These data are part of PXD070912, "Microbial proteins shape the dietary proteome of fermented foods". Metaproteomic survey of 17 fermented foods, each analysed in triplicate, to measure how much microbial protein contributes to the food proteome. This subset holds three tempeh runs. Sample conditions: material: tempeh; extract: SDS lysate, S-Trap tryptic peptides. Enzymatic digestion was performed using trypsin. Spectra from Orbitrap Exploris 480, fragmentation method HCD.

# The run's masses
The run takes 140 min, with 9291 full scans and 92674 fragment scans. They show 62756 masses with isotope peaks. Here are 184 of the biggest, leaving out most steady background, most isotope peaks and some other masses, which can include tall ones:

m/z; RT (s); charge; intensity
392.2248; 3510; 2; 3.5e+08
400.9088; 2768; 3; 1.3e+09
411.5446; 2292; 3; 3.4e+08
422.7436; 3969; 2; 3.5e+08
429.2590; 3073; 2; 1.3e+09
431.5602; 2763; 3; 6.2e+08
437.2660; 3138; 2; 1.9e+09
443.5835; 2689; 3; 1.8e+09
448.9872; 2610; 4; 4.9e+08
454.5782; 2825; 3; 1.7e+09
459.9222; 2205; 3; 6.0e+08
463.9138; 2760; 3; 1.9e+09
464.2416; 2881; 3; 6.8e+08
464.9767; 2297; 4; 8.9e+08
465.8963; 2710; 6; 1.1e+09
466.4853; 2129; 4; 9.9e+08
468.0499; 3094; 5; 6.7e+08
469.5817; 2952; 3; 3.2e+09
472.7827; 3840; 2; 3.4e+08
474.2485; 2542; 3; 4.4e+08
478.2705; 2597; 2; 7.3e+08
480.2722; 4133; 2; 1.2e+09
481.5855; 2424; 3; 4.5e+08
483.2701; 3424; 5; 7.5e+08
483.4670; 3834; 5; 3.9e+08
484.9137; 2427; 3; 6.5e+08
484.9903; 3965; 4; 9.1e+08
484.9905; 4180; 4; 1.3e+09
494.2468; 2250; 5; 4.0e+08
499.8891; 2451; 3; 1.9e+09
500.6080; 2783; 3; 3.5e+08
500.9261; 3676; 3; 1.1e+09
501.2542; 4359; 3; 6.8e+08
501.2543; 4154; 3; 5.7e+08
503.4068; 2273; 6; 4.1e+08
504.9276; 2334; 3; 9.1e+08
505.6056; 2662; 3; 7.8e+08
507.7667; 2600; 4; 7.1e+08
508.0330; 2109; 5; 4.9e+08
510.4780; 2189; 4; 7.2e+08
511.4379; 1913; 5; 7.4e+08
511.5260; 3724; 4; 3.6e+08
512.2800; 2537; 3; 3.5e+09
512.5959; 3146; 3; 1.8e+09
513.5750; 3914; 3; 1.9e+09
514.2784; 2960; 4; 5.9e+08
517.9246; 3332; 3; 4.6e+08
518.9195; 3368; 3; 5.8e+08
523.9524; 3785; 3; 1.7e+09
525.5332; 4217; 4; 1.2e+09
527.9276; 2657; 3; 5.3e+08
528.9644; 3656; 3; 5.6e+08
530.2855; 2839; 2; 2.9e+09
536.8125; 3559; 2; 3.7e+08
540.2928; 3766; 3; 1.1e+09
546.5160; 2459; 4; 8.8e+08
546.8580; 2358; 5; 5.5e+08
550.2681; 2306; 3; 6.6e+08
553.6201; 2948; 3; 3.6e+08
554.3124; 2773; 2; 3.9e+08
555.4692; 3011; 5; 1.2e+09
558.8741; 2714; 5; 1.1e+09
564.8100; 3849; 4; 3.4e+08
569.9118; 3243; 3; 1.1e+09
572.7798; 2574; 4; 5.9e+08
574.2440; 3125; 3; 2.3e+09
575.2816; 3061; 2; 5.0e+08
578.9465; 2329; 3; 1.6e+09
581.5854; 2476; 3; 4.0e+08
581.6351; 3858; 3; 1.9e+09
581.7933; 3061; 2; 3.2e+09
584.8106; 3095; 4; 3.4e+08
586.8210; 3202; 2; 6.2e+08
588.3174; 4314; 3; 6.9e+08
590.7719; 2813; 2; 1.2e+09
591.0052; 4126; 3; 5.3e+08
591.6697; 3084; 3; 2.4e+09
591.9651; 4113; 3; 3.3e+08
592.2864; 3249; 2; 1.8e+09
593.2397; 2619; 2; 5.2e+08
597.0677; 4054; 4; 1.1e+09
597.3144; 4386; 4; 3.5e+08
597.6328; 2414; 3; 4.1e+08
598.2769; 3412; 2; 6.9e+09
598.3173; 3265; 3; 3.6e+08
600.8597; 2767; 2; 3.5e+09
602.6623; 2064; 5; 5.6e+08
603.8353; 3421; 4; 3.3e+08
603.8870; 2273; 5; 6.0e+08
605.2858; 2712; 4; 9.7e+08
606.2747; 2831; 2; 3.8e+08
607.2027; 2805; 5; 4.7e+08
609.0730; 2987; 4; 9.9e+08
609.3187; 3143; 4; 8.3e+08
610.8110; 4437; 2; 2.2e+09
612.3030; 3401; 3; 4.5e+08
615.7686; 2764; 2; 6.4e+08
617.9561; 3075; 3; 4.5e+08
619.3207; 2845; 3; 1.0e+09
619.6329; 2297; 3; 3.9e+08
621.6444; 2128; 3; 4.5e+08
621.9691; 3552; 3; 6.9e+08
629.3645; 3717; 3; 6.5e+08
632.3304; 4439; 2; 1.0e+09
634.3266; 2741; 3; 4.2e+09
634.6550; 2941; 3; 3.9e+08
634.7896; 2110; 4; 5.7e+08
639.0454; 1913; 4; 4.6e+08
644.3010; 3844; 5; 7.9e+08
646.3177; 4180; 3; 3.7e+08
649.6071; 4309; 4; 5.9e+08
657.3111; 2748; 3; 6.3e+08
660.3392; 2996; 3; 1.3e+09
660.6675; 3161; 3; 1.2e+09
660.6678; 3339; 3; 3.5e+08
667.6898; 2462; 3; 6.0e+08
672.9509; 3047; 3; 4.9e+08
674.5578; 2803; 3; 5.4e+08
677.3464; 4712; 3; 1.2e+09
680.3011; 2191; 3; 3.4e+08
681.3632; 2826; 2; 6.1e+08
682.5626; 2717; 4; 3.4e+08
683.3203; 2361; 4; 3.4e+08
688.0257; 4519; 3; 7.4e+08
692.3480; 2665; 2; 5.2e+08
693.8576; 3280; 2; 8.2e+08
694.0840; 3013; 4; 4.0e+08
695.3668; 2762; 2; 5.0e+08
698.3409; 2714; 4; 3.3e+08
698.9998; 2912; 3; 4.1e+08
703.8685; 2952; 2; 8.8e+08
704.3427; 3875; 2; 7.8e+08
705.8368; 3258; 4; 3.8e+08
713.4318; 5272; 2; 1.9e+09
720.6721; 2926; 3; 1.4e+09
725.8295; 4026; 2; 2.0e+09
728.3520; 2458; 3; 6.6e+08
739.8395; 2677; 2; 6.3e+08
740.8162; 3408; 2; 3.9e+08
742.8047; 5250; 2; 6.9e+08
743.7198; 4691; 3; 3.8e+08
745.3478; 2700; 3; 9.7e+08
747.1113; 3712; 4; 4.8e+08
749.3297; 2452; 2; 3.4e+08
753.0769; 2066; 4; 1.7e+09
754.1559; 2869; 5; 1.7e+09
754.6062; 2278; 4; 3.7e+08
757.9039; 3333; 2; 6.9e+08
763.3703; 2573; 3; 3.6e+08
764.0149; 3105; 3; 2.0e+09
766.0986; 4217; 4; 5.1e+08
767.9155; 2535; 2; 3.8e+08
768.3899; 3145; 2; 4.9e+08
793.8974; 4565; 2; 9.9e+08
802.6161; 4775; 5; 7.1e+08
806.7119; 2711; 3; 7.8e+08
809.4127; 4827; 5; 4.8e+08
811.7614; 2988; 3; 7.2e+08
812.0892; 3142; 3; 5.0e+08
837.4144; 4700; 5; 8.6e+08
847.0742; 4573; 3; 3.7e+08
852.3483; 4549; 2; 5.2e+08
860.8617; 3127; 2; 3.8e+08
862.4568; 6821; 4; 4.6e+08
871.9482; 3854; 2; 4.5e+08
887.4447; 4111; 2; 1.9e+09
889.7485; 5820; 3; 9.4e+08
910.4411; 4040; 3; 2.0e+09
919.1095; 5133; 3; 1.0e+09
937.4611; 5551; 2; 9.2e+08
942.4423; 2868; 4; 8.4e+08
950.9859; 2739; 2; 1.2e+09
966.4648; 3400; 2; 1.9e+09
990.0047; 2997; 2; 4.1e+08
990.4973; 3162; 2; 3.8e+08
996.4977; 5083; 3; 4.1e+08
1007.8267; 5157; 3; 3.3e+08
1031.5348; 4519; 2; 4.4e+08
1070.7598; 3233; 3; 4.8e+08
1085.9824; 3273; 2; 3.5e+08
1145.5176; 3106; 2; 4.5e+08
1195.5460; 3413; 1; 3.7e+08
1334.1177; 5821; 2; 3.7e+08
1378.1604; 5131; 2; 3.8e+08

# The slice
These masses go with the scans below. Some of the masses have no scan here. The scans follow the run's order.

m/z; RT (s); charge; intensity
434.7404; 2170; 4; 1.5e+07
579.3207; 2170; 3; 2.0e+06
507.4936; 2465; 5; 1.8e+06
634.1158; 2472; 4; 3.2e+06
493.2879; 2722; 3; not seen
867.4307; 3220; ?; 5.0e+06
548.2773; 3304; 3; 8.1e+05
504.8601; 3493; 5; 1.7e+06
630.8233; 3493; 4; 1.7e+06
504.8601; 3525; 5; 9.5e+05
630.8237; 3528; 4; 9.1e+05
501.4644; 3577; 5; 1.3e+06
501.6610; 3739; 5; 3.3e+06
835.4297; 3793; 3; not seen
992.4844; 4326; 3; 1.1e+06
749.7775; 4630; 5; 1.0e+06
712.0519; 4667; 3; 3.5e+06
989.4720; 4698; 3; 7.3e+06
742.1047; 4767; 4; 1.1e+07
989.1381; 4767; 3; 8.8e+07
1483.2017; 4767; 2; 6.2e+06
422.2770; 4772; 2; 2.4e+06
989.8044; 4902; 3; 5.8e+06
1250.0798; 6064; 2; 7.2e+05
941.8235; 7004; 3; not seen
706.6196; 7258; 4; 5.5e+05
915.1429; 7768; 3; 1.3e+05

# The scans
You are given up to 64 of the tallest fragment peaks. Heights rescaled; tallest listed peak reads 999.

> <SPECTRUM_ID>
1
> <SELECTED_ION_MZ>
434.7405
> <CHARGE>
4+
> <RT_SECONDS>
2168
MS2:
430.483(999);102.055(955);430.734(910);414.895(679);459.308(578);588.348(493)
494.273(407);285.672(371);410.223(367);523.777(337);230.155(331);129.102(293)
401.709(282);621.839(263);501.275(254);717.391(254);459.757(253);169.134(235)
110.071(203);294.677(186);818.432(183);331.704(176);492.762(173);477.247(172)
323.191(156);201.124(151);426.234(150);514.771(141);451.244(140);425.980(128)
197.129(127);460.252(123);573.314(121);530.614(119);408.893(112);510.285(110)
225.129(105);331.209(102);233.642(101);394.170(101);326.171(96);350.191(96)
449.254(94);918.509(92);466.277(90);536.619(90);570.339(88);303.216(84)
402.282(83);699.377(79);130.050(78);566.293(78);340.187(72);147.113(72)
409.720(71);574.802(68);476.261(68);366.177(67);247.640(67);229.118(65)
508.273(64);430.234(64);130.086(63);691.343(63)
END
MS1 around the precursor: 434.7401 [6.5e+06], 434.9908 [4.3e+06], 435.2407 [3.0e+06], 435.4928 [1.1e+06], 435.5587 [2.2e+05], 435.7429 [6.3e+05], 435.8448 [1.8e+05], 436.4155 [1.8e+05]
What it could be:
#1 KEVHPVEVTEEGVRK (99%)
Annotated peaks: 430.483 = precursor-NH3++++, 102.055 = imm(E), 430.734 = precursor-NH3++++ iso1, 414.895 = y11+++, 459.308 = y4, 588.348 = y5, 494.273 = b4, 285.672 = y5-H2O++, 410.223 = b7++, 523.777 = y9++, 230.155 = y4++, 129.102 = y1-H2O, 401.709 = b7-NH3++, 621.839 = y11++, 501.275 = b9-H2O++, 717.391 = y6, 459.757 = b8++, 169.134 = PV-CO internal, 110.071 = imm(H), 294.677 = y5++, 818.432 = y7, 477.247 = b4-NH3, 201.124 = VT internal, 514.771 = y9-H2O++, 451.244 = b8-NH3++, 197.129 = PV internal, 573.314 = y10++, 530.614 = b14+++, 510.285 = b9++, 326.171 = PVE internal, 350.191 = y6-H2O++, 918.509 = b8, 466.277 = a4, 536.619 = y14+++, 570.339 = y5-H2O, 303.216 = y2, 402.282 = y3, 699.377 = y6-H2O, 566.293 = b10-NH3++, 340.187 = b3-NH3, 147.113 = y1, 409.720 = y7++, 574.802 = b10++, 476.261 = b4-H2O, 366.177 = EVH internal, 247.640 = b4++, 229.118 = EV internal, 430.234 = precursor-H2O++++, 130.086 = y1-NH3

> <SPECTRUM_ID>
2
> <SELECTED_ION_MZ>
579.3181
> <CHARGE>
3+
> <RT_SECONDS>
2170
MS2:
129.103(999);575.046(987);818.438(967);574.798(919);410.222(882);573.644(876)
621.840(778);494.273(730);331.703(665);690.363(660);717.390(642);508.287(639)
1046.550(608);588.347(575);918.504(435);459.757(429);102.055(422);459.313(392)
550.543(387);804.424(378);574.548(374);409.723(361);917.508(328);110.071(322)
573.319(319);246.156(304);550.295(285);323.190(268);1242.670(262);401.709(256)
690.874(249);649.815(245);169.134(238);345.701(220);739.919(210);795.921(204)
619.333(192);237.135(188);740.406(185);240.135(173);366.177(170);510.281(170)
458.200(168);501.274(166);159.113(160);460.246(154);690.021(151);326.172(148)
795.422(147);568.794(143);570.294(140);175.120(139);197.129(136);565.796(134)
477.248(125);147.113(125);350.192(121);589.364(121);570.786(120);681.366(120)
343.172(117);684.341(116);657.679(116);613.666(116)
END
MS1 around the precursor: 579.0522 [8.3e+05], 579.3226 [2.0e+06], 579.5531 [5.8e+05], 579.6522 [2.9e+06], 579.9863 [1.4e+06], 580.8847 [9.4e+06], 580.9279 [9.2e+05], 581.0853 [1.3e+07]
Same neutral mass as scan 1, in a different charge state and at about the same time. The peaks in common include scan 1's b9++, b10++, y1, y5, y6, y7, y7++ and y11++.
What it could be:
#1 KEVHPVEVTEEGVRK (99%)
Annotated peaks: 129.103 = y1-H2O, 818.438 = y7, 574.798 = b10++, 410.222 = b7++, 573.644 = precursor-NH3+++, 621.840 = y11++, 494.273 = b4, 690.363 = y12++, 717.390 = y6, 1046.550 = y9, 588.347 = y5, 918.504 = b8, 459.757 = b8++, 102.055 = imm(E), 804.424 = y14++, 409.723 = y7++, 917.508 = y8, 110.071 = imm(H), 1242.670 = y11, 401.709 = b7-NH3++, 169.134 = PV-CO internal, 345.701 = b6++, 795.921 = b14++ iso1, 237.135 = VH internal, 240.135 = b2-H2O, 366.177 = EVH internal, 510.281 = b9++, 501.274 = b9-H2O++, 326.172 = PVE internal, 795.422 = b14++, 197.129 = PV internal, 565.796 = b10-H2O++, 477.248 = b4-NH3, 147.113 = y1, 350.192 = y6-H2O++, 681.366 = y12-H2O++

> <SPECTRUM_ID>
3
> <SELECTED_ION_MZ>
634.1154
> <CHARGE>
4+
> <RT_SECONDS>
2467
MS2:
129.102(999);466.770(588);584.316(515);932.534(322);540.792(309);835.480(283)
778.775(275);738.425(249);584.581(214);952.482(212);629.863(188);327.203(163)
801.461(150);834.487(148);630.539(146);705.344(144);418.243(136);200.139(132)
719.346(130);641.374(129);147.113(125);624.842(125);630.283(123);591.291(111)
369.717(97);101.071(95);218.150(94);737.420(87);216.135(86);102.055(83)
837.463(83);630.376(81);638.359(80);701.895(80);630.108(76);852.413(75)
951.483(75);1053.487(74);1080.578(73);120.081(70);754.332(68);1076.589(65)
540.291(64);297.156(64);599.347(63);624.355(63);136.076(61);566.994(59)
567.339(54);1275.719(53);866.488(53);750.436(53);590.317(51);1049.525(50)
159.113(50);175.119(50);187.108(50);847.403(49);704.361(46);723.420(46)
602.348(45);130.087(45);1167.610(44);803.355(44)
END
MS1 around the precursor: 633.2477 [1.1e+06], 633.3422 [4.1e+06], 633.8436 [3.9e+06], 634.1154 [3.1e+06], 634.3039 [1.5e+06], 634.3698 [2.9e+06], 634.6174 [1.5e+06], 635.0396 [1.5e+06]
What it could be:
#1 KAPAQQNKPAQLPTKPPPPAQAVR (90%)
Annotated peaks: 466.770 = y9++, 932.534 = y9, 835.480 = y8, 778.775 = y22+++, 738.425 = y7, 629.863 = y12++, 327.203 = PTK internal, 801.461 = b15++, 834.487 = y16++, 418.243 = y8++, 200.139 = b2, 641.374 = y6, 369.717 = y7++, 101.071 = imm(Q), 737.420 = b14++, 638.359 = b12++, 297.156 = PAQ internal, 599.347 = b17+++, 624.355 = b6, 566.994 = b16+++, 1275.719 = b12, 866.488 = b8, 750.436 = y14++, 175.119 = y1

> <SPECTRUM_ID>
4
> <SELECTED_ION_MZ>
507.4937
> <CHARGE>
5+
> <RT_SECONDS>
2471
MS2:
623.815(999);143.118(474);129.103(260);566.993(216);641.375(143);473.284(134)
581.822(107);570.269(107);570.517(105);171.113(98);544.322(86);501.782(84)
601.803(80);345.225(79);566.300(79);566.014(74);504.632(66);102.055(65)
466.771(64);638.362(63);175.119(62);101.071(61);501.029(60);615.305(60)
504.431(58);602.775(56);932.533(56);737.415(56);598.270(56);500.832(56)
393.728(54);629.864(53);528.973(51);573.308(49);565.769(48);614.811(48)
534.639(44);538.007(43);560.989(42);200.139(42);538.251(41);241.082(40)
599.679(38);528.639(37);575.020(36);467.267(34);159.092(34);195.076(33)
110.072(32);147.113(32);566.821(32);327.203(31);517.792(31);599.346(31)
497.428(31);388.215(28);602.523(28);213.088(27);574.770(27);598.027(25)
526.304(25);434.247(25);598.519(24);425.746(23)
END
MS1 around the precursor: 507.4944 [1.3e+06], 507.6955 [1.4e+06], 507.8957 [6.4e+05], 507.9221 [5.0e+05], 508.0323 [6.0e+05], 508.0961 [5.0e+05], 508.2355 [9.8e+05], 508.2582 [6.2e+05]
Same neutral mass as scan 3, at another charge and at about the same time. The peaks in common include scan 3's b14++, b16+++, b17+++, y1, y6, y9, y9++ and y12++.
What it could be:
#1 KAPAQQNKPAQLPTKPPPPAQAVR (99%)
Annotated peaks: 566.993 = b16+++, 641.375 = y6, 473.284 = y4, 581.822 = b11++, 544.322 = y5, 345.225 = y3, 466.771 = y9++, 638.362 = b12++, 175.119 = y1, 101.071 = imm(Q), 932.533 = y9, 737.415 = b14++, 629.864 = y12++, 573.308 = b11-NH3++, 534.639 = b15+++, 200.139 = b2, 599.679 = b17+++ iso1, 327.203 = PTK internal, 517.792 = b10++, 599.346 = b17+++, 388.215 = b11+++

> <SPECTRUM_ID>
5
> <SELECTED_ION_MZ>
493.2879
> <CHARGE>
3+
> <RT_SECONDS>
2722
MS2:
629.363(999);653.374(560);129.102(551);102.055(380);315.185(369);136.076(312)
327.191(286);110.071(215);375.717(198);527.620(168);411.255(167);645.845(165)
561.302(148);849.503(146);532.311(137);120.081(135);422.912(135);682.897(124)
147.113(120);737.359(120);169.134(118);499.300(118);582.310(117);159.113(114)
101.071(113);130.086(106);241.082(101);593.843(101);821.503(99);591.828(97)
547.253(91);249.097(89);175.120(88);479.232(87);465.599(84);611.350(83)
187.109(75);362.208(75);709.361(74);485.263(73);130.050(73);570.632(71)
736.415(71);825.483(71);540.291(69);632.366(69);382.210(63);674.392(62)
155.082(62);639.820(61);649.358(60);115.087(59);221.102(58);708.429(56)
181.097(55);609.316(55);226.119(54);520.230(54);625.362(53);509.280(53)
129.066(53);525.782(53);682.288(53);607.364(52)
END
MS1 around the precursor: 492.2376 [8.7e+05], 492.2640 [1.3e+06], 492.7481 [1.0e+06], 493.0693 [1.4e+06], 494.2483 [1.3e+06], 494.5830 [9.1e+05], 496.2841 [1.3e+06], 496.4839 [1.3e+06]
What it could be:
#1 ITRQPGPVPGLNTK (99%)
Annotated peaks: 629.363 = y6, 653.374 = b6, 129.102 = y1-H2O, 315.185 = y6++, 327.191 = b6++, 375.717 = b7++, 849.503 = b8, 532.311 = y5, 682.897 = y13++, 147.113 = y1, 499.300 = b4, 101.071 = imm(Q), 130.086 = y1-NH3, 821.503 = a8, 611.350 = y6-H2O, 362.208 = y3, 825.483 = y8, 632.366 = y12++, 382.210 = PGLN internal

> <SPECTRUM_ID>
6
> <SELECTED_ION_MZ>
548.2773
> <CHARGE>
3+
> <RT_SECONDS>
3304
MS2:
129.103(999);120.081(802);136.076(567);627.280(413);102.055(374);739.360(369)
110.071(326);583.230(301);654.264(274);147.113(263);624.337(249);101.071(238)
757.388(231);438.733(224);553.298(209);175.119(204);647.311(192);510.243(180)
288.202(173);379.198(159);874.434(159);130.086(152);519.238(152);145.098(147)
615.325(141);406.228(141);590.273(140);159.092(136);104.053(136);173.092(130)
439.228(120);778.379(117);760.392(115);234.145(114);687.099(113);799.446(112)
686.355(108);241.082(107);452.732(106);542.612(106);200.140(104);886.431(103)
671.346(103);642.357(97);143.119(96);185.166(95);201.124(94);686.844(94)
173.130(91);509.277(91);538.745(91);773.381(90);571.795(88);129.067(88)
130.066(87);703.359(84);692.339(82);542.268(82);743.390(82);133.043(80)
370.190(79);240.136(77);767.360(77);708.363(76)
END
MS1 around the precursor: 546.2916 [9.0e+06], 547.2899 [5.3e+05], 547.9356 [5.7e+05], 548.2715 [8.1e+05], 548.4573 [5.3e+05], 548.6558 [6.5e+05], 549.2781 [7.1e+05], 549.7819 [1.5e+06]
What it could be:
#1 RKLEDDFDAFTASK (99%)
Annotated peaks: 129.103 = y1-H2O, 120.081 = imm(F), 102.055 = imm(E), 739.360 = y7, 147.113 = y1, 624.337 = y6, 757.388 = b6, 553.298 = y5, 510.243 = b8++, 379.198 = b6++, 130.086 = y1-NH3, 406.228 = y4, 234.145 = y2, 452.732 = b7++, 886.431 = y8, 642.357 = b5, 542.268 = precursor-H2O+++, 370.190 = y7++

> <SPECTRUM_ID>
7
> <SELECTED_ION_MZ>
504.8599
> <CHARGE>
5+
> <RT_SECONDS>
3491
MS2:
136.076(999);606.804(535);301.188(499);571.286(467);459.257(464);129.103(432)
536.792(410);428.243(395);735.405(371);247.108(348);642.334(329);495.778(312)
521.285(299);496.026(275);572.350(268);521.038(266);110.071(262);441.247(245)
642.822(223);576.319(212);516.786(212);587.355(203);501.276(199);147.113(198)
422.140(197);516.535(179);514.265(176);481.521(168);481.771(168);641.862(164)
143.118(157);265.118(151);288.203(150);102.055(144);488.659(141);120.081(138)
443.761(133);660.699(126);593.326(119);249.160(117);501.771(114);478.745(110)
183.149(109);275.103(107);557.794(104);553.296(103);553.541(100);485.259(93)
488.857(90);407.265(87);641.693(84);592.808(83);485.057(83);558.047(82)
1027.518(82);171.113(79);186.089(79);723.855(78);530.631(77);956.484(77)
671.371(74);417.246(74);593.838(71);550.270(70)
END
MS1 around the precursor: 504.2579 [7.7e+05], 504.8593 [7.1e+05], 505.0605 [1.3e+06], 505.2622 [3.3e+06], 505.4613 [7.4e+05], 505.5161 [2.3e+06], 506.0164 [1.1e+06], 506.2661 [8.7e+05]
What it could be:
#1 EYM(ox)TGPVHGIHPLAN(deam)GGGKGLELR (95%)
Annotated peaks: 136.076 = imm(Y), 536.792 = y11++, 428.243 = y13+++, 110.071 = imm(H), 576.319 = y17+++, 587.355 = y5, 501.276 = y10++, 422.140 = b3-H2O, 641.862 = y13++, 265.118 = a2, 288.203 = y2, 102.055 = a1, 443.761 = y9++, 660.699 = y20+++, 275.103 = b2-H2O, 641.693 = y19+++, 530.631 = y16+++, 417.246 = y3

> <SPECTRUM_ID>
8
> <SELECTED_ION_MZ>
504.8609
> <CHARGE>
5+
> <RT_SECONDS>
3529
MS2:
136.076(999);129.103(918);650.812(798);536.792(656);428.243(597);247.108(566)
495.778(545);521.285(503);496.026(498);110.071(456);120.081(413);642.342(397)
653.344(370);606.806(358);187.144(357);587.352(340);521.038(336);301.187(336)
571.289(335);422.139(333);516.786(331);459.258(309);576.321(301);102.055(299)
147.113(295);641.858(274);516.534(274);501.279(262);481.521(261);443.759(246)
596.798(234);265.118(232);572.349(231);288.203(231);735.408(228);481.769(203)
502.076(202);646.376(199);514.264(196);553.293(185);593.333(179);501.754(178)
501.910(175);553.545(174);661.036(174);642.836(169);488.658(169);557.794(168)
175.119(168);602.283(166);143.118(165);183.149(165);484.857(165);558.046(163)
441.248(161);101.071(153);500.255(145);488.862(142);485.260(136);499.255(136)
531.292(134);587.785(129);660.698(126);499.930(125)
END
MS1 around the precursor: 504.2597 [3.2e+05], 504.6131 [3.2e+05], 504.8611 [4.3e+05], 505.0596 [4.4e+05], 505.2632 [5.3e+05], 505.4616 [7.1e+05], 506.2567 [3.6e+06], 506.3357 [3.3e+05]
Same precursor as scan 7. The peaks in common include scan 7's y2, y5, y9++, y11++, y13++, y13+++, y17+++ and y20+++.
What it could be:
#1 EYM(ox)TGPVHGIHPLAN(deam)GGGKGLELR (85%)
Annotated peaks: 136.076 = imm(Y), 536.792 = y11++, 428.243 = y13+++, 110.071 = imm(H), 587.352 = y5, 422.139 = b3-H2O, 576.321 = y17+++, 102.055 = a1, 641.858 = y13++, 443.759 = y9++, 265.118 = a2, 288.203 = y2, 593.333 = y12++, 661.036 = y20+++ iso1, 175.119 = y1, 660.698 = y20+++

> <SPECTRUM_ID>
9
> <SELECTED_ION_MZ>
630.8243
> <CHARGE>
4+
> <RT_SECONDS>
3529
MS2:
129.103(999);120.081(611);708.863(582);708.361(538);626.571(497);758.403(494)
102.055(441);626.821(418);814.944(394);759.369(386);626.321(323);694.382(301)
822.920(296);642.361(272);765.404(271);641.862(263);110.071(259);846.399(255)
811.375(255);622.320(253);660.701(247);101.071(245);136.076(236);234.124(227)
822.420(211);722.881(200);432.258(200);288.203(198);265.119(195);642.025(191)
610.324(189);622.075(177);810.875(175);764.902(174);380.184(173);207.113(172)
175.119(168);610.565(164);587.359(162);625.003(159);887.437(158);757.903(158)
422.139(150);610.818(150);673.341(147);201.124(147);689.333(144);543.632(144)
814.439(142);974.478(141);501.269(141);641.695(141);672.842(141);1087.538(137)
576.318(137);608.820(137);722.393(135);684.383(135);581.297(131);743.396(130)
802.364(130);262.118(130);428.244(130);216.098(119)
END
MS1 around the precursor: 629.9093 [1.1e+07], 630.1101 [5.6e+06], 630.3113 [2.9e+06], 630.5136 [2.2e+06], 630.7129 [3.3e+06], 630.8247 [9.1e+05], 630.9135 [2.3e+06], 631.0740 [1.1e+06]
Same neutral mass as scan 8, at another charge and at about the same time. Recurring here: scan 8's y1, y2, y5, y13++, y13+++, y17+++ and y20+++.
What it could be:
#1 EYM(ox)TGPVHGIHPLAN(deam)GGGKGLELR (70%)
Annotated peaks: 626.571 = precursor-NH3++++, 102.055 = a1, 626.821 = precursor-NH3++++ iso1, 626.321 = precursor-H2O++++, 694.382 = y21+++, 642.361 = y19+++ iso2, 641.862 = y13++, 110.071 = imm(H), 846.399 = b16++, 660.701 = y20+++, 136.076 = imm(Y), 288.203 = y2, 265.119 = a2, 642.025 = y19+++ iso1, 175.119 = y1, 587.359 = y5, 422.139 = b3-H2O, 501.269 = y10++, 641.695 = y19+++, 576.318 = y17+++, 743.396 = y22+++, 428.244 = y13+++

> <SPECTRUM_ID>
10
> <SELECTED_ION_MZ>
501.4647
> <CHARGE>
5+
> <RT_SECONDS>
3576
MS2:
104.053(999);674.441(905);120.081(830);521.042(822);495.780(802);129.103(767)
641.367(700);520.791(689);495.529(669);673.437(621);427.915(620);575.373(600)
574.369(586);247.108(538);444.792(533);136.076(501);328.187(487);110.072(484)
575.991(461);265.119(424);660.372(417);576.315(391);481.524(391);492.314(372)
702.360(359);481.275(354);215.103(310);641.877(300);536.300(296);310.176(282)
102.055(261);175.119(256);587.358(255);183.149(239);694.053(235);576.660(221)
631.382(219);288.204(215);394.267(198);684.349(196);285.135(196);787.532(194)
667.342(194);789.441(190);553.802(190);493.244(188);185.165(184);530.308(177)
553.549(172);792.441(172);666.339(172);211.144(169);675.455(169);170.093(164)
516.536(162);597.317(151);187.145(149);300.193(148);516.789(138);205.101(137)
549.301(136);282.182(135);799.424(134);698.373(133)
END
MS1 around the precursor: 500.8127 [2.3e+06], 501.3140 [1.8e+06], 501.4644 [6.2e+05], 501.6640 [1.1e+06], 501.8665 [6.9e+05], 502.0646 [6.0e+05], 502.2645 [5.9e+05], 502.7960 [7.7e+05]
Compared with scan 8, the neutral mass is about 16.98 Da lighter. Recurring here: scan 8's y1, y2 and y5.
What it could be:
#1 EYMTGPVHGIHPLANGGGKGLELR (90%)
Annotated peaks: 104.053 = imm(M), 641.367 = y13++, 427.915 = y13+++, 136.076 = imm(Y), 110.072 = imm(H), 575.991 = y17+++, 265.119 = a2, 660.372 = y20+++, 536.300 = y11++, 102.055 = a1, 175.119 = y1, 587.358 = y5, 694.053 = y21+++, 288.204 = y2, 530.308 = y16+++, 282.182 = PLA internal

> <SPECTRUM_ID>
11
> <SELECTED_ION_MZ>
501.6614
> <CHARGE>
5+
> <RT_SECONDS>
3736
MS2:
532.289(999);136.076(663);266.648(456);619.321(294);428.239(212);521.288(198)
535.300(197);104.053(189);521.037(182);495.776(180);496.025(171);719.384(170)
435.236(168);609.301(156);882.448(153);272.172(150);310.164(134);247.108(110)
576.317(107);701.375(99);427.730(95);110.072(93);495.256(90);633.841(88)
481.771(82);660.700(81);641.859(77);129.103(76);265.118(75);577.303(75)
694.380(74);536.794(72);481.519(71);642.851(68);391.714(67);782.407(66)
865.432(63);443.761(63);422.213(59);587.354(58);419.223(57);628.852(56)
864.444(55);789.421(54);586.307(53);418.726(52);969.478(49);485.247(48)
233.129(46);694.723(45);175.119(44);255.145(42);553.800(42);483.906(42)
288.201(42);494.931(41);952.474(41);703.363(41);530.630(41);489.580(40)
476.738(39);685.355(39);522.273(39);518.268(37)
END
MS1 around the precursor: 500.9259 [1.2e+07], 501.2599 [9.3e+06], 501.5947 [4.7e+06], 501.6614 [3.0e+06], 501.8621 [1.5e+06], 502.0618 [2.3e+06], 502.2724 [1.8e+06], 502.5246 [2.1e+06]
Against scan 10, the neutral mass is about 0.98 Da heavier. Shared peaks include scan 10's y1, y2 and y5. Moved by the same mass, divided by the ion's charge: scan 10's y11++ to 536.794, y13++ to 641.859, y13+++ to 428.239, y16+++ to 530.630, y17+++ to 576.317.
What it could be:
#1 EYMTGPVHGIHPLAN(deam)GGGKGLELR (65%)
Annotated peaks: 136.076 = imm(Y), 428.239 = y13+++, 104.053 = imm(M), 576.317 = y17+++, 701.375 = y14-H2O++, 110.072 = imm(H), 660.700 = y20+++, 641.859 = y13++, 265.118 = a2, 694.380 = y21+++, 536.794 = y11++, 443.761 = y9++, 587.354 = y5, 175.119 = y1, 288.201 = y2, 530.630 = y16+++

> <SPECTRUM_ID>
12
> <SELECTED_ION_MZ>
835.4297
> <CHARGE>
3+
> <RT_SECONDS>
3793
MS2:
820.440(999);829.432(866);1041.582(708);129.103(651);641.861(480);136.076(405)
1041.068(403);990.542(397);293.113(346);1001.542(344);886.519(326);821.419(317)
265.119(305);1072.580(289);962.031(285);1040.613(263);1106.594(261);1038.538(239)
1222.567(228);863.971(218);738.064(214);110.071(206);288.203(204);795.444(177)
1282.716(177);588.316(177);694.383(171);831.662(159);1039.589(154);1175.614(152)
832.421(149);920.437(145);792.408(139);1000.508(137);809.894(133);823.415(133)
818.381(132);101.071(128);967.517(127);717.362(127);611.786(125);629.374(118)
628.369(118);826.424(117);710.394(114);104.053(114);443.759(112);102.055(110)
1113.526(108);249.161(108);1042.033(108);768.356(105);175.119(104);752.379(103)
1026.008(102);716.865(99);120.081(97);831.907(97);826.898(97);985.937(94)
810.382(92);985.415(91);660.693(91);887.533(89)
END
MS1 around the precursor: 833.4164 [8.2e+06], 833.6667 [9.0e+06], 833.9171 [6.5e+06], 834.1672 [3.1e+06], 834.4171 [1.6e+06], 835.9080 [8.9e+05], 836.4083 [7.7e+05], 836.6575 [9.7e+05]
Relative to scan 10, the neutral mass is about 0.98 Da heavier. The peaks in common include scan 10's y1 and y2. Shifted by that mass, divided by the ion's charge: scan 10's y13++ to 641.861, y21+++ to 694.383.
What it could be:
#1 EYMTGPVHGIHPLAN(deam)GGGKGLELR (99%)
Annotated peaks: 829.432 = precursor-H2O+++, 641.861 = y13++, 136.076 = imm(Y), 1041.068 = y21++, 990.542 = y20++, 293.113 = b2, 1001.542 = y10, 886.519 = y9, 265.119 = a2, 1072.580 = y11, 962.031 = y19++, 1106.594 = y22++, 1222.567 = b11, 863.971 = y17++, 738.064 = y22+++, 110.071 = imm(H), 288.203 = y2, 795.444 = y16++, 1282.716 = y13, 694.383 = y21+++, 809.894 = b15++, 717.362 = b13++ iso1, 611.786 = b11++, 710.394 = y14++, 104.053 = imm(M), 443.759 = y9++, 102.055 = a1, 175.119 = y1, 752.379 = b14++, 716.865 = b13++

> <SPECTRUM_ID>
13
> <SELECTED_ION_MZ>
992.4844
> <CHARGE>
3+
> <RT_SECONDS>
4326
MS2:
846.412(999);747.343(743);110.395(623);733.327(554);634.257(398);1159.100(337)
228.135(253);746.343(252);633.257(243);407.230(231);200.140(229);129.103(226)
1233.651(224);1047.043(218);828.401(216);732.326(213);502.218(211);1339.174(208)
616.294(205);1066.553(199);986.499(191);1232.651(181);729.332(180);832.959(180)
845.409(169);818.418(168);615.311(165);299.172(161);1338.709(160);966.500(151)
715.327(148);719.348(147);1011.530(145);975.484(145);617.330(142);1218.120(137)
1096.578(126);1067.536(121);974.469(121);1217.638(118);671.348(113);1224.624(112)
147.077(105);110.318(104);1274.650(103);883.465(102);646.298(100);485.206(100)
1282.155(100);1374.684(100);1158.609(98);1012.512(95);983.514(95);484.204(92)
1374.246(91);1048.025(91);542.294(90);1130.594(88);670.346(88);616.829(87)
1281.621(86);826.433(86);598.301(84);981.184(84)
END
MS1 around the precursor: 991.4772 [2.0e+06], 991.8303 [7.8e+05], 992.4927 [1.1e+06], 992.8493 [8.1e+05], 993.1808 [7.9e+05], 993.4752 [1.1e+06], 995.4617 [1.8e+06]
What it could be:
#1 NLAN(deam)NMGQSLNAGN(deam)AASLPGKC(cam)GVNIPYK (30%)
#2 NLAN(deam)NMGQSLN(deam)AGNAASLPGKC(cam)GVNIPYK (25%)
#3 NLANN(deam)MGQSLNAGN(deam)AASLPGKC(cam)GVNIPYK (10%)
#4 NLANN(deam)MGQSLN(deam)AGNAASLPGKC(cam)GVNIPYK (10%)
Positional isomers that this scan does not fully resolve.
Annotated peaks under the best match: 1159.100 = y23++, 228.135 = b2, 407.230 = y3, 200.140 = a2, 129.103 = y1-H2O, 1233.651 = y11 iso1, 1339.174 = y26++, 1066.553 = y21++, 986.499 = precursor-H2O+++, 1232.651 = y11, 299.172 = b3, 966.500 = y19++, 617.330 = y5-NH3, 1224.624 = y24++, 147.077 = y2-NH3++, 1374.684 = y27++, 1130.594 = y22++, 616.829 = y11++, 1281.621 = y25++

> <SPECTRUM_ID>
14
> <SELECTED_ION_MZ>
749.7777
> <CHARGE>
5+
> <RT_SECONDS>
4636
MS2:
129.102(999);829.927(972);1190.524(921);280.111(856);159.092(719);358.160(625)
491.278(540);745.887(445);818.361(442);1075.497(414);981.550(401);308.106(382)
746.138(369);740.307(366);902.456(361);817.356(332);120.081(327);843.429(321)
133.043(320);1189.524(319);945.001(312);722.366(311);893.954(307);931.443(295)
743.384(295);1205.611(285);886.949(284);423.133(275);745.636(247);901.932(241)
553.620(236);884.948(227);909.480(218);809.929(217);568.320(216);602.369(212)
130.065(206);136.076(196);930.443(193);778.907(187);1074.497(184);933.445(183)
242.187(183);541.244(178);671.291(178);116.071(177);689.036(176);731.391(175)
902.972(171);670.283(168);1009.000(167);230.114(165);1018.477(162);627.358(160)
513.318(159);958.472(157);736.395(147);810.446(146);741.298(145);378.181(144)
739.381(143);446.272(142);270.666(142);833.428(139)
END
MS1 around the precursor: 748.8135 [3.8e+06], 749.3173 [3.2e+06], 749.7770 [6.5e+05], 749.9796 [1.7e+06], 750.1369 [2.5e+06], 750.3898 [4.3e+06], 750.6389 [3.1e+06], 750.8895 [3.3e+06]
What it could be:
#1 LKPDNRIESEGGFIETWNPNNKPFQC(cam)AGVALSR (90%)
Annotated peaks: 829.927 = y15++, 159.092 = imm(W), 120.081 = imm(F), 843.429 = b15++, 133.043 = imm(C(cam)), 722.366 = b13++, 893.954 = b16++, 1205.611 = y11, 886.949 = y16++, 553.620 = y15+++, 884.948 = b16-H2O++, 602.369 = y6, 778.907 = b14++, 242.187 = b2, 446.272 = y4, 833.428 = y8

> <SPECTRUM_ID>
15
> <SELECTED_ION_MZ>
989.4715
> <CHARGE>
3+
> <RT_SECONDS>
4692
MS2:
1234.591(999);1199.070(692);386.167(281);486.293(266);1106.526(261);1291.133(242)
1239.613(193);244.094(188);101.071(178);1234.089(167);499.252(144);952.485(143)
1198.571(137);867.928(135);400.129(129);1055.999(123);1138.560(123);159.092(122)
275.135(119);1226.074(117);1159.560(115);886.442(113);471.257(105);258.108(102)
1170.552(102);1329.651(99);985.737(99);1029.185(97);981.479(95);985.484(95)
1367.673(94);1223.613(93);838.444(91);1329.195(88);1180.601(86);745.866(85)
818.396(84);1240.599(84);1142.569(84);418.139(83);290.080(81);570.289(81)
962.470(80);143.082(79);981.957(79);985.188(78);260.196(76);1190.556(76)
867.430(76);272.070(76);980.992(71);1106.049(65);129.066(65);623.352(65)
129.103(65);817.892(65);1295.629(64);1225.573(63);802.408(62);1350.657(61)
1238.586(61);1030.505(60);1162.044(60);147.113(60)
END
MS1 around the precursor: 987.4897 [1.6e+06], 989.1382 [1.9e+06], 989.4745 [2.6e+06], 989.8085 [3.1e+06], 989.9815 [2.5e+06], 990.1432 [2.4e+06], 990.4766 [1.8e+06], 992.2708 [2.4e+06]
What it could be:
#1 AADQIAGQTFN(deam)DVGRFDEEEGVVNVER (40%)
#2 AADQIAGQTFNDVGRFDEEEGVVN(deam)VER (40%)
Positional isomers that this scan does not fully resolve.
Annotated peaks under the best match: 1234.591 = y22++, 1199.070 = y21++, 386.167 = b4, 1106.526 = y19++, 1291.133 = y23++, 244.094 = DQ internal, 101.071 = imm(Q), 499.252 = b5, 867.928 = y15++ iso1, 1055.999 = y18++, 1226.074 = y22-NH3++, 1159.560 = y10, 471.257 = a5, 258.108 = b3, 1170.552 = y20++, 985.484 = b10-H2O, 818.396 = y14++ iso1, 570.289 = b6, 143.082 = b2, 1190.556 = y21-NH3++, 867.430 = y15++, 129.066 = AG internal, 817.892 = y14++, 1225.573 = b23++, 1030.505 = y9, 1162.044 = y20-NH3++

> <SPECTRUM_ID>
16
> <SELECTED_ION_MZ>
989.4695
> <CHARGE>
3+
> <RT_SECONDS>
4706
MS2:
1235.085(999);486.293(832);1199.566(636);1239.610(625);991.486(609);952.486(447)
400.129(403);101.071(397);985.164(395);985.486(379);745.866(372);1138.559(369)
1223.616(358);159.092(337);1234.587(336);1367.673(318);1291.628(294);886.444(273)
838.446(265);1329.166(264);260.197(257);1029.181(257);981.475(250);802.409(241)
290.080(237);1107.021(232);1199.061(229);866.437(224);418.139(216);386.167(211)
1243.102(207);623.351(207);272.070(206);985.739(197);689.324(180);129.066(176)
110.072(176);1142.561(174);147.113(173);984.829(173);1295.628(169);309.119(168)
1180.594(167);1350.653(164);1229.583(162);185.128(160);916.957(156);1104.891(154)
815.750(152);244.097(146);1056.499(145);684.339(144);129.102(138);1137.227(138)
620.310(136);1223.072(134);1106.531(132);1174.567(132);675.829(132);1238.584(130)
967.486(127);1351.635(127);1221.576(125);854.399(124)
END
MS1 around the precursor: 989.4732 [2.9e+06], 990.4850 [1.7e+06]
What it could be:
#1 AADQIAGQTFNDVGRFDEEEGVVN(deam)VER (15%)
#2 AADQIAGQTFN(deam)DVGRFDEEEGVVNVER (10%)
#3 AADQIAGQ(deam)TFNDVGRFDEEEGVVNVER (5%)
#4 AADQIAGQTFNDVGRFDEEEGVVNVER(cit) (5%)
Positional isomers that this scan does not fully resolve.
Annotated peaks under the best match: 1199.566 = y21++ iso1, 101.071 = imm(Q), 985.486 = b10-H2O, 1234.587 = y22++, 1199.061 = y21++, 386.167 = b4, 1106.531 = y19++

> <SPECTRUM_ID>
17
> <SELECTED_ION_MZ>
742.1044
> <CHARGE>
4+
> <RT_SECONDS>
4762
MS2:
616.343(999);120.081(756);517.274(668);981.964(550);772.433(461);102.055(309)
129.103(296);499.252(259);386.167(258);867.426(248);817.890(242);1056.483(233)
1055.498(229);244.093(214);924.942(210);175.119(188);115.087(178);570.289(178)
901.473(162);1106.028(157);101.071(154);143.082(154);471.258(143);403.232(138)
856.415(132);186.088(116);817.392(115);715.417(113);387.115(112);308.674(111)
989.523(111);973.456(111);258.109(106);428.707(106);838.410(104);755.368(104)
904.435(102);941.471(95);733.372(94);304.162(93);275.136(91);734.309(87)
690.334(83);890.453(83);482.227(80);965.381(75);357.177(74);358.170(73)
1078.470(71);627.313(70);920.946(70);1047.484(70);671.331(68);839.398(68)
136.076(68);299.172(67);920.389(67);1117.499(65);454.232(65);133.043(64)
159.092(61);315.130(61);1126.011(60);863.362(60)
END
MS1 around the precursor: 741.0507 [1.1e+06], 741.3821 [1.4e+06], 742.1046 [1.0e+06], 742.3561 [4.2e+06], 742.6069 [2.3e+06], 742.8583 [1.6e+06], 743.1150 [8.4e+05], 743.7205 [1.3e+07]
What it could be:
#1 AADQIAGQTFNDVGRFDEEEGVVNVER (99%)
Annotated peaks: 616.343 = y5, 120.081 = imm(F), 517.274 = y4, 981.964 = y17++, 772.433 = y7, 102.055 = imm(E), 499.252 = b5, 386.167 = b4, 867.426 = y15++, 817.890 = y14++, 1055.498 = y18++, 244.093 = DQ internal, 924.942 = y16++, 175.119 = y1, 115.087 = a2, 570.289 = b6, 901.473 = y8, 1106.028 = y19++, 101.071 = imm(Q), 143.082 = b2, 471.258 = a5, 403.232 = y3, 856.415 = b9, 186.088 = GQ internal, 715.417 = y6, 308.674 = y5++, 973.456 = y17-NH3++, 258.109 = b3, 838.410 = b9-H2O, 755.368 = b8, 304.162 = y2, 482.227 = b5-NH3, 357.177 = DQI internal, 627.313 = b7, 839.398 = b9-NH3, 315.130 = ADQ internal, 1126.011 = b21++

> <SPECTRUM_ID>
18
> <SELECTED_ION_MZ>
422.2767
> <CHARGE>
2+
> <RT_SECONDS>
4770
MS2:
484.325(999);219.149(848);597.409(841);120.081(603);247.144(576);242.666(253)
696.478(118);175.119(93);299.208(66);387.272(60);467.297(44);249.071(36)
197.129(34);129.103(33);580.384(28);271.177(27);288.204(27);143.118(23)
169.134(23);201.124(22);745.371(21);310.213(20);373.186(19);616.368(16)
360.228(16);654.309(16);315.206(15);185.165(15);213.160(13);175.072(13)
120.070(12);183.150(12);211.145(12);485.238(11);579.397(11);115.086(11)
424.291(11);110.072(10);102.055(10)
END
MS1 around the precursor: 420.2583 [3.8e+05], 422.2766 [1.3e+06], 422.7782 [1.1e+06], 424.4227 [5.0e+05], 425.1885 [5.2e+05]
What it could be:
#1 FVLPVIR (99%)
Annotated peaks: 484.325 = y4, 219.149 = a2, 597.409 = y5, 120.081 = imm(F), 247.144 = b2, 242.666 = y4++, 696.478 = y6, 175.119 = y1, 299.208 = y5++, 387.272 = y3, 467.297 = y4-NH3, 197.129 = PV internal, 580.384 = y5-NH3, 271.177 = y2-NH3, 288.204 = y2, 169.134 = PV-CO internal, 310.213 = VLP internal, 360.228 = b3, 185.165 = VL-CO internal, 213.160 = VL internal, 183.150 = LP-CO internal, 211.145 = LP internal

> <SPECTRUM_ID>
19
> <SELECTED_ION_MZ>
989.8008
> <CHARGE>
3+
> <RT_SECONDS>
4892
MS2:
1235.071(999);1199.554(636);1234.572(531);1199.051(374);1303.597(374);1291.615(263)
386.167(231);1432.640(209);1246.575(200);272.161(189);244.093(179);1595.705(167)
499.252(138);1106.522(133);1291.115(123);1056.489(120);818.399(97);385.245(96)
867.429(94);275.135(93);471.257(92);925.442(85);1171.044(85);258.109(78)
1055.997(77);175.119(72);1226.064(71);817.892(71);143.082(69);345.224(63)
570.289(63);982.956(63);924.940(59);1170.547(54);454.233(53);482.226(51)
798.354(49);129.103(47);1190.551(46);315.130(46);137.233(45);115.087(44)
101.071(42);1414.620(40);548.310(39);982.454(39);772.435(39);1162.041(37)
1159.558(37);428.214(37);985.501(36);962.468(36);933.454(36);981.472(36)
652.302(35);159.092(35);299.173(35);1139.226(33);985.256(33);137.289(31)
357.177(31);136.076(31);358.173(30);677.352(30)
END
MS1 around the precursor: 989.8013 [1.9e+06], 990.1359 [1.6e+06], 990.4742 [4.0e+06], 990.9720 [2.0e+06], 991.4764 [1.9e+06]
What it could be:
#1 AADQIAGQTFN(deam)DVGRFDEEEGVVNVER isolated at M+1 (90%)
Annotated peaks: 1235.071 = y22++ iso1, 1199.554 = y21++ iso1, 1234.572 = y22++, 1199.051 = y21++, 1291.615 = y23++ iso1, 386.167 = b4, 499.252 = b5, 1106.522 = y19++, 1291.115 = y23++, 818.399 = y14++ iso1, 867.429 = y15++, 471.257 = a5, 925.442 = y16++ iso1, 1171.044 = y20++ iso1, 258.109 = b3, 1055.997 = y18++, 175.119 = y1, 1226.064 = y22-NH3++, 817.892 = y14++, 143.082 = b2, 570.289 = b6, 982.956 = y17++ iso1, 924.940 = y16++, 1170.547 = y20++, 482.226 = b5-NH3, 1190.551 = y21-NH3++, 315.130 = ADQ internal, 115.087 = a2, 101.071 = imm(Q), 982.454 = y17++, 772.435 = y7, 1159.558 = y10, 428.214 = ADQI internal, 357.177 = DQI internal, 358.173 = a4

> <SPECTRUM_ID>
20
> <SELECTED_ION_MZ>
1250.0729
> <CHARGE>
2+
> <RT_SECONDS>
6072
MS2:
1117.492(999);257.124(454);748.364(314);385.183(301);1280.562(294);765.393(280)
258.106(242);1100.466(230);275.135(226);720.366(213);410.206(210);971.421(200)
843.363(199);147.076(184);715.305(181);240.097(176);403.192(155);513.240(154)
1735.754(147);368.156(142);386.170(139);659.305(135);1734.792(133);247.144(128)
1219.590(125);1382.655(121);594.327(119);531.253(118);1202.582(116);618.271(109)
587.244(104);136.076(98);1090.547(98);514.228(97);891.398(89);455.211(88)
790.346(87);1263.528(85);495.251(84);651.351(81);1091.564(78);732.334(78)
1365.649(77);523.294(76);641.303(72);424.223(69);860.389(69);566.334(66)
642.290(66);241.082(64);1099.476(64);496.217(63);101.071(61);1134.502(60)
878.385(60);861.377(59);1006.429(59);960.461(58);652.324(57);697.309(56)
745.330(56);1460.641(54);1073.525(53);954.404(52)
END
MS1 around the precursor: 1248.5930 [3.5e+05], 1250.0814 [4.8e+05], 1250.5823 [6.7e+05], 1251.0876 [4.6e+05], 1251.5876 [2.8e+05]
What it could be:
#1 VFYLAGNPDIEYPETMQQQQQ (99%)
Annotated peaks: 1117.492 = y9, 257.124 = y2-H2O, 748.364 = b7-NH3, 385.183 = y3-H2O, 1280.562 = y10, 765.393 = b7, 258.106 = y2-NH3, 1100.466 = y9-NH3, 275.135 = y2, 410.206 = b3, 147.076 = y1, 715.305 = PETMQQ internal, 403.192 = y3, 513.240 = y4-H2O, 386.170 = y3-NH3, 659.305 = y5, 1734.792 = y14, 247.144 = b2, 1219.590 = b11, 1382.655 = b12, 594.327 = b5, 531.253 = y4, 1202.582 = b11-NH3, 587.244 = PETMQ internal, 136.076 = imm(Y), 1090.547 = b10, 514.228 = y4-NH3, 891.398 = y7, 455.211 = PDIE internal, 790.346 = y6, 1263.528 = y10-NH3, 651.351 = b6, 1365.649 = b12-NH3, 523.294 = b4, 424.223 = FYL internal, 566.334 = a5, 642.290 = y5-NH3, 1099.476 = y9-H2O, 101.071 = imm(Q), 960.461 = b9-NH3, 1073.525 = b10-NH3

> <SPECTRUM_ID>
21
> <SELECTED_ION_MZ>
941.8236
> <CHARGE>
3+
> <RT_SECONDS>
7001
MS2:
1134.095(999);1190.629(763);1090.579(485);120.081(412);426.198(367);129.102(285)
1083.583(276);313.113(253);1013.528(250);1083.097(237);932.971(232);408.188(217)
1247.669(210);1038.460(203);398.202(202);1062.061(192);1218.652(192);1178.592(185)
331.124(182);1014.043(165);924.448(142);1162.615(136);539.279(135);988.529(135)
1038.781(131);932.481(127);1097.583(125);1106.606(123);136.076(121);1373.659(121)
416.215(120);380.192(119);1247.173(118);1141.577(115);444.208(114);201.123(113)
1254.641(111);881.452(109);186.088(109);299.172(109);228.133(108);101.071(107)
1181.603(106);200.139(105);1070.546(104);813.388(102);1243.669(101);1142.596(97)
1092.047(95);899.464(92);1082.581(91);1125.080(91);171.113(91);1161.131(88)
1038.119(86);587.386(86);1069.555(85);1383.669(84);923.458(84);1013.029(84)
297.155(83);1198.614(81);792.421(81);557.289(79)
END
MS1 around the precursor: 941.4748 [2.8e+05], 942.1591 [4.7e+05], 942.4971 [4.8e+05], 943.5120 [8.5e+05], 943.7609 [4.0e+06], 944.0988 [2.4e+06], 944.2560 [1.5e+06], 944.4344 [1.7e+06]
What it could be:
#1 EGGSILSGFTLEFLEHAFSVDKQIAK (90%)
Annotated peaks: 1134.095 = y20++, 1190.629 = y21++, 1090.579 = y19++, 120.081 = imm(F), 426.198 = b5-H2O, 129.102 = y1-H2O, 313.113 = b4-H2O, 1247.669 = y22++ iso1, 1062.061 = y18++, 331.124 = b4, 539.279 = b6-H2O, 988.529 = y17++, 1106.606 = y10, 416.215 = a5, 380.192 = LEH internal, 1247.173 = y22++, 444.208 = b5, 201.123 = y2-NH3, 881.452 = y15++, 101.071 = imm(Q), 1181.603 = y21-H2O++, 200.139 = y2-H2O, 1243.669 = y11, 1125.080 = y20-H2O++, 587.386 = y5, 557.289 = b6

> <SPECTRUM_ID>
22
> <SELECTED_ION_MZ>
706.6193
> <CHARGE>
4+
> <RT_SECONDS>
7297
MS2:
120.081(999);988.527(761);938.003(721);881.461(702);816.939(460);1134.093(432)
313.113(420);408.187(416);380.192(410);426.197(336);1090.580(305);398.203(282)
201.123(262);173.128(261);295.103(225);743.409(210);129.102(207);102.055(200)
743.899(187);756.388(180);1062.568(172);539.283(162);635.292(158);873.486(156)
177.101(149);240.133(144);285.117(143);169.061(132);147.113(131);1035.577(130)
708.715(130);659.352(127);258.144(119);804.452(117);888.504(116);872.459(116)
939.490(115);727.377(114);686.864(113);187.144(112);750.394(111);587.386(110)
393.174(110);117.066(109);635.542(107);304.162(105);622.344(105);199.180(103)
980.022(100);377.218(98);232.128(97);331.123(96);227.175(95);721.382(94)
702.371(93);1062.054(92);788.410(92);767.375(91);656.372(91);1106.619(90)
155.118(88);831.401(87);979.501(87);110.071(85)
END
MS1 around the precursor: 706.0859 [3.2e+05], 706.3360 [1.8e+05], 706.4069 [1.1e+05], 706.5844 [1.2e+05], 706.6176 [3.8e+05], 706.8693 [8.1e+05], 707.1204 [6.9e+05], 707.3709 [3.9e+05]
The same neutral mass as scan 21, in a different charge state, but 5 min later. Shared peaks include that scan's b4, y5, y10, y15++, y17++, y18++, y19++ and y20++.
What it could be:
#1 EGGSILSGFTLEFLEHAFSVDKQIAK (99%)
Annotated peaks: 120.081 = imm(F), 988.527 = y17++, 938.003 = y16++, 881.461 = y15++, 816.939 = y14++, 1134.093 = y20++, 313.113 = b4-H2O, 380.192 = LEH internal, 426.197 = b5-H2O, 1090.580 = y19++, 201.123 = y2-NH3, 743.409 = y13++, 129.102 = y1-H2O, 102.055 = a1, 756.388 = y20+++, 539.283 = b6-H2O, 240.133 = GSI-H2O internal, 169.061 = b2-H2O, 147.113 = y1, 1035.577 = y9, 659.352 = y17+++, 258.144 = GSI internal, 888.504 = y8, 872.459 = y15-H2O++, 727.377 = y19+++, 686.864 = y12++, 587.386 = y5, 393.174 = SGFT internal, 622.344 = y11++, 199.180 = IL-CO internal, 980.022 = y17-NH3++, 331.123 = b4, 227.175 = IL internal, 702.371 = precursor-NH3++++, 1062.054 = y18++, 1106.619 = y10, 110.071 = imm(H)

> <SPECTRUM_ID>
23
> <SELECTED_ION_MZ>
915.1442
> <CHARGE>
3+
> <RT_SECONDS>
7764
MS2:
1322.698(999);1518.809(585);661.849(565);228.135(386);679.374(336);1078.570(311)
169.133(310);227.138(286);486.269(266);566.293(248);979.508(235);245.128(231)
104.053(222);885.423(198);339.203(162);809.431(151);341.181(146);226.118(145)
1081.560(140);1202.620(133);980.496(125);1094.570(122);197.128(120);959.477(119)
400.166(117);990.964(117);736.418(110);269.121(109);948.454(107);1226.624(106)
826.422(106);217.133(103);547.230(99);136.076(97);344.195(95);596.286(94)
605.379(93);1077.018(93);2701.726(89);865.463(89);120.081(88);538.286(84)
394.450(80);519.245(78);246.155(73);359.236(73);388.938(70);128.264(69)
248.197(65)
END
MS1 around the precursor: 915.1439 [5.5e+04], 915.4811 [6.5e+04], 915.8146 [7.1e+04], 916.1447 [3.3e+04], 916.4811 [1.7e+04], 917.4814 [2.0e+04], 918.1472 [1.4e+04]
What it could be:
#1 (ac)-ALNPQLFPNGMPVPFVNEMFVLAR (99%)
Annotated peaks: 1322.698 = y11, 1518.809 = y13, 661.849 = y11++, 228.135 = LN internal, 679.374 = b6, 1078.570 = y9, 169.133 = PV-CO internal, 227.138 = b2, 486.269 = PQLF internal, 566.293 = b5, 979.508 = y8, 245.128 = FP internal, 104.053 = imm(M), 339.203 = PQL internal, 809.431 = b7-NH3, 341.181 = b3, 226.118 = PQ internal, 1094.570 = b10, 197.128 = PV internal, 959.477 = y17++, 400.166 = PNGM internal, 736.418 = y6, 217.133 = FP-CO internal, 344.195 = VPF internal, 596.286 = PNGMPV internal, 605.379 = y5, 865.463 = y7, 120.081 = imm(F), 246.155 = y2, 359.236 = y3

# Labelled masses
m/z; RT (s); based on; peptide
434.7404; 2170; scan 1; KEVHPVEVTEEGVRK
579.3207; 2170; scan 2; KEVHPVEVTEEGVRK
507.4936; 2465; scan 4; KAPAQQNKPAQLPTKPPPPAQAVR
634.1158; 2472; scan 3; KAPAQQNKPAQLPTKPPPPAQAVR
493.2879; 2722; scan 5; ITRQPGPVPGLNTK
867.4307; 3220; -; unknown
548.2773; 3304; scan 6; RKLEDDFDAFTASK
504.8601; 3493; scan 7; EYM(ox)TGPVHGIHPLAN(deam)GGGKGLELR
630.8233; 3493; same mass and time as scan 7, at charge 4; EYM(ox)TGPVHGIHPLAN(deam)GGGKGLELR
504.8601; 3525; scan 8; EYM(ox)TGPVHGIHPLAN(deam)GGGKGLELR
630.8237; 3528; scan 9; EYM(ox)TGPVHGIHPLAN(deam)GGGKGLELR (uncertain)
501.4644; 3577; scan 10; EYMTGPVHGIHPLANGGGKGLELR
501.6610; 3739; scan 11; EYMTGPVHGIHPLAN(deam)GGGKGLELR (uncertain)
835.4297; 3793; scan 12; EYMTGPVHGIHPLAN(deam)GGGKGLELR
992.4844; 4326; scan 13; NLAN(deam)NMGQSLNAGN(deam)AASLPGKC(cam)GVNIPYK (only a guess)
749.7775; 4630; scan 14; LKPDNRIESEGGFIETWNPNNKPFQC(cam)AGVALSR
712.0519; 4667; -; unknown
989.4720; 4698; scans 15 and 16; AADQIAGQTFN(deam)DVGRFDEEEGVVNVER (site uncertain)
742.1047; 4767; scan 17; AADQIAGQTFNDVGRFDEEEGVVNVER
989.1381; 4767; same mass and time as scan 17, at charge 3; AADQIAGQTFNDVGRFDEEEGVVNVER
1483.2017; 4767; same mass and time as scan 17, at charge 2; AADQIAGQTFNDVGRFDEEEGVVNVER
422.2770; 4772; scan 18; FVLPVIR
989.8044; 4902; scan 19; AADQIAGQTFN(deam)DVGRFDEEEGVVNVER isolated at M+1
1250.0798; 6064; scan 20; VFYLAGNPDIEYPETMQQQQQ
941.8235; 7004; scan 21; EGGSILSGFTLEFLEHAFSVDKQIAK
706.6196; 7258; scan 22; EGGSILSGFTLEFLEHAFSVDKQIAK
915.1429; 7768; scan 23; (ac)-ALNPQLFPNGMPVPFVNEMFVLAR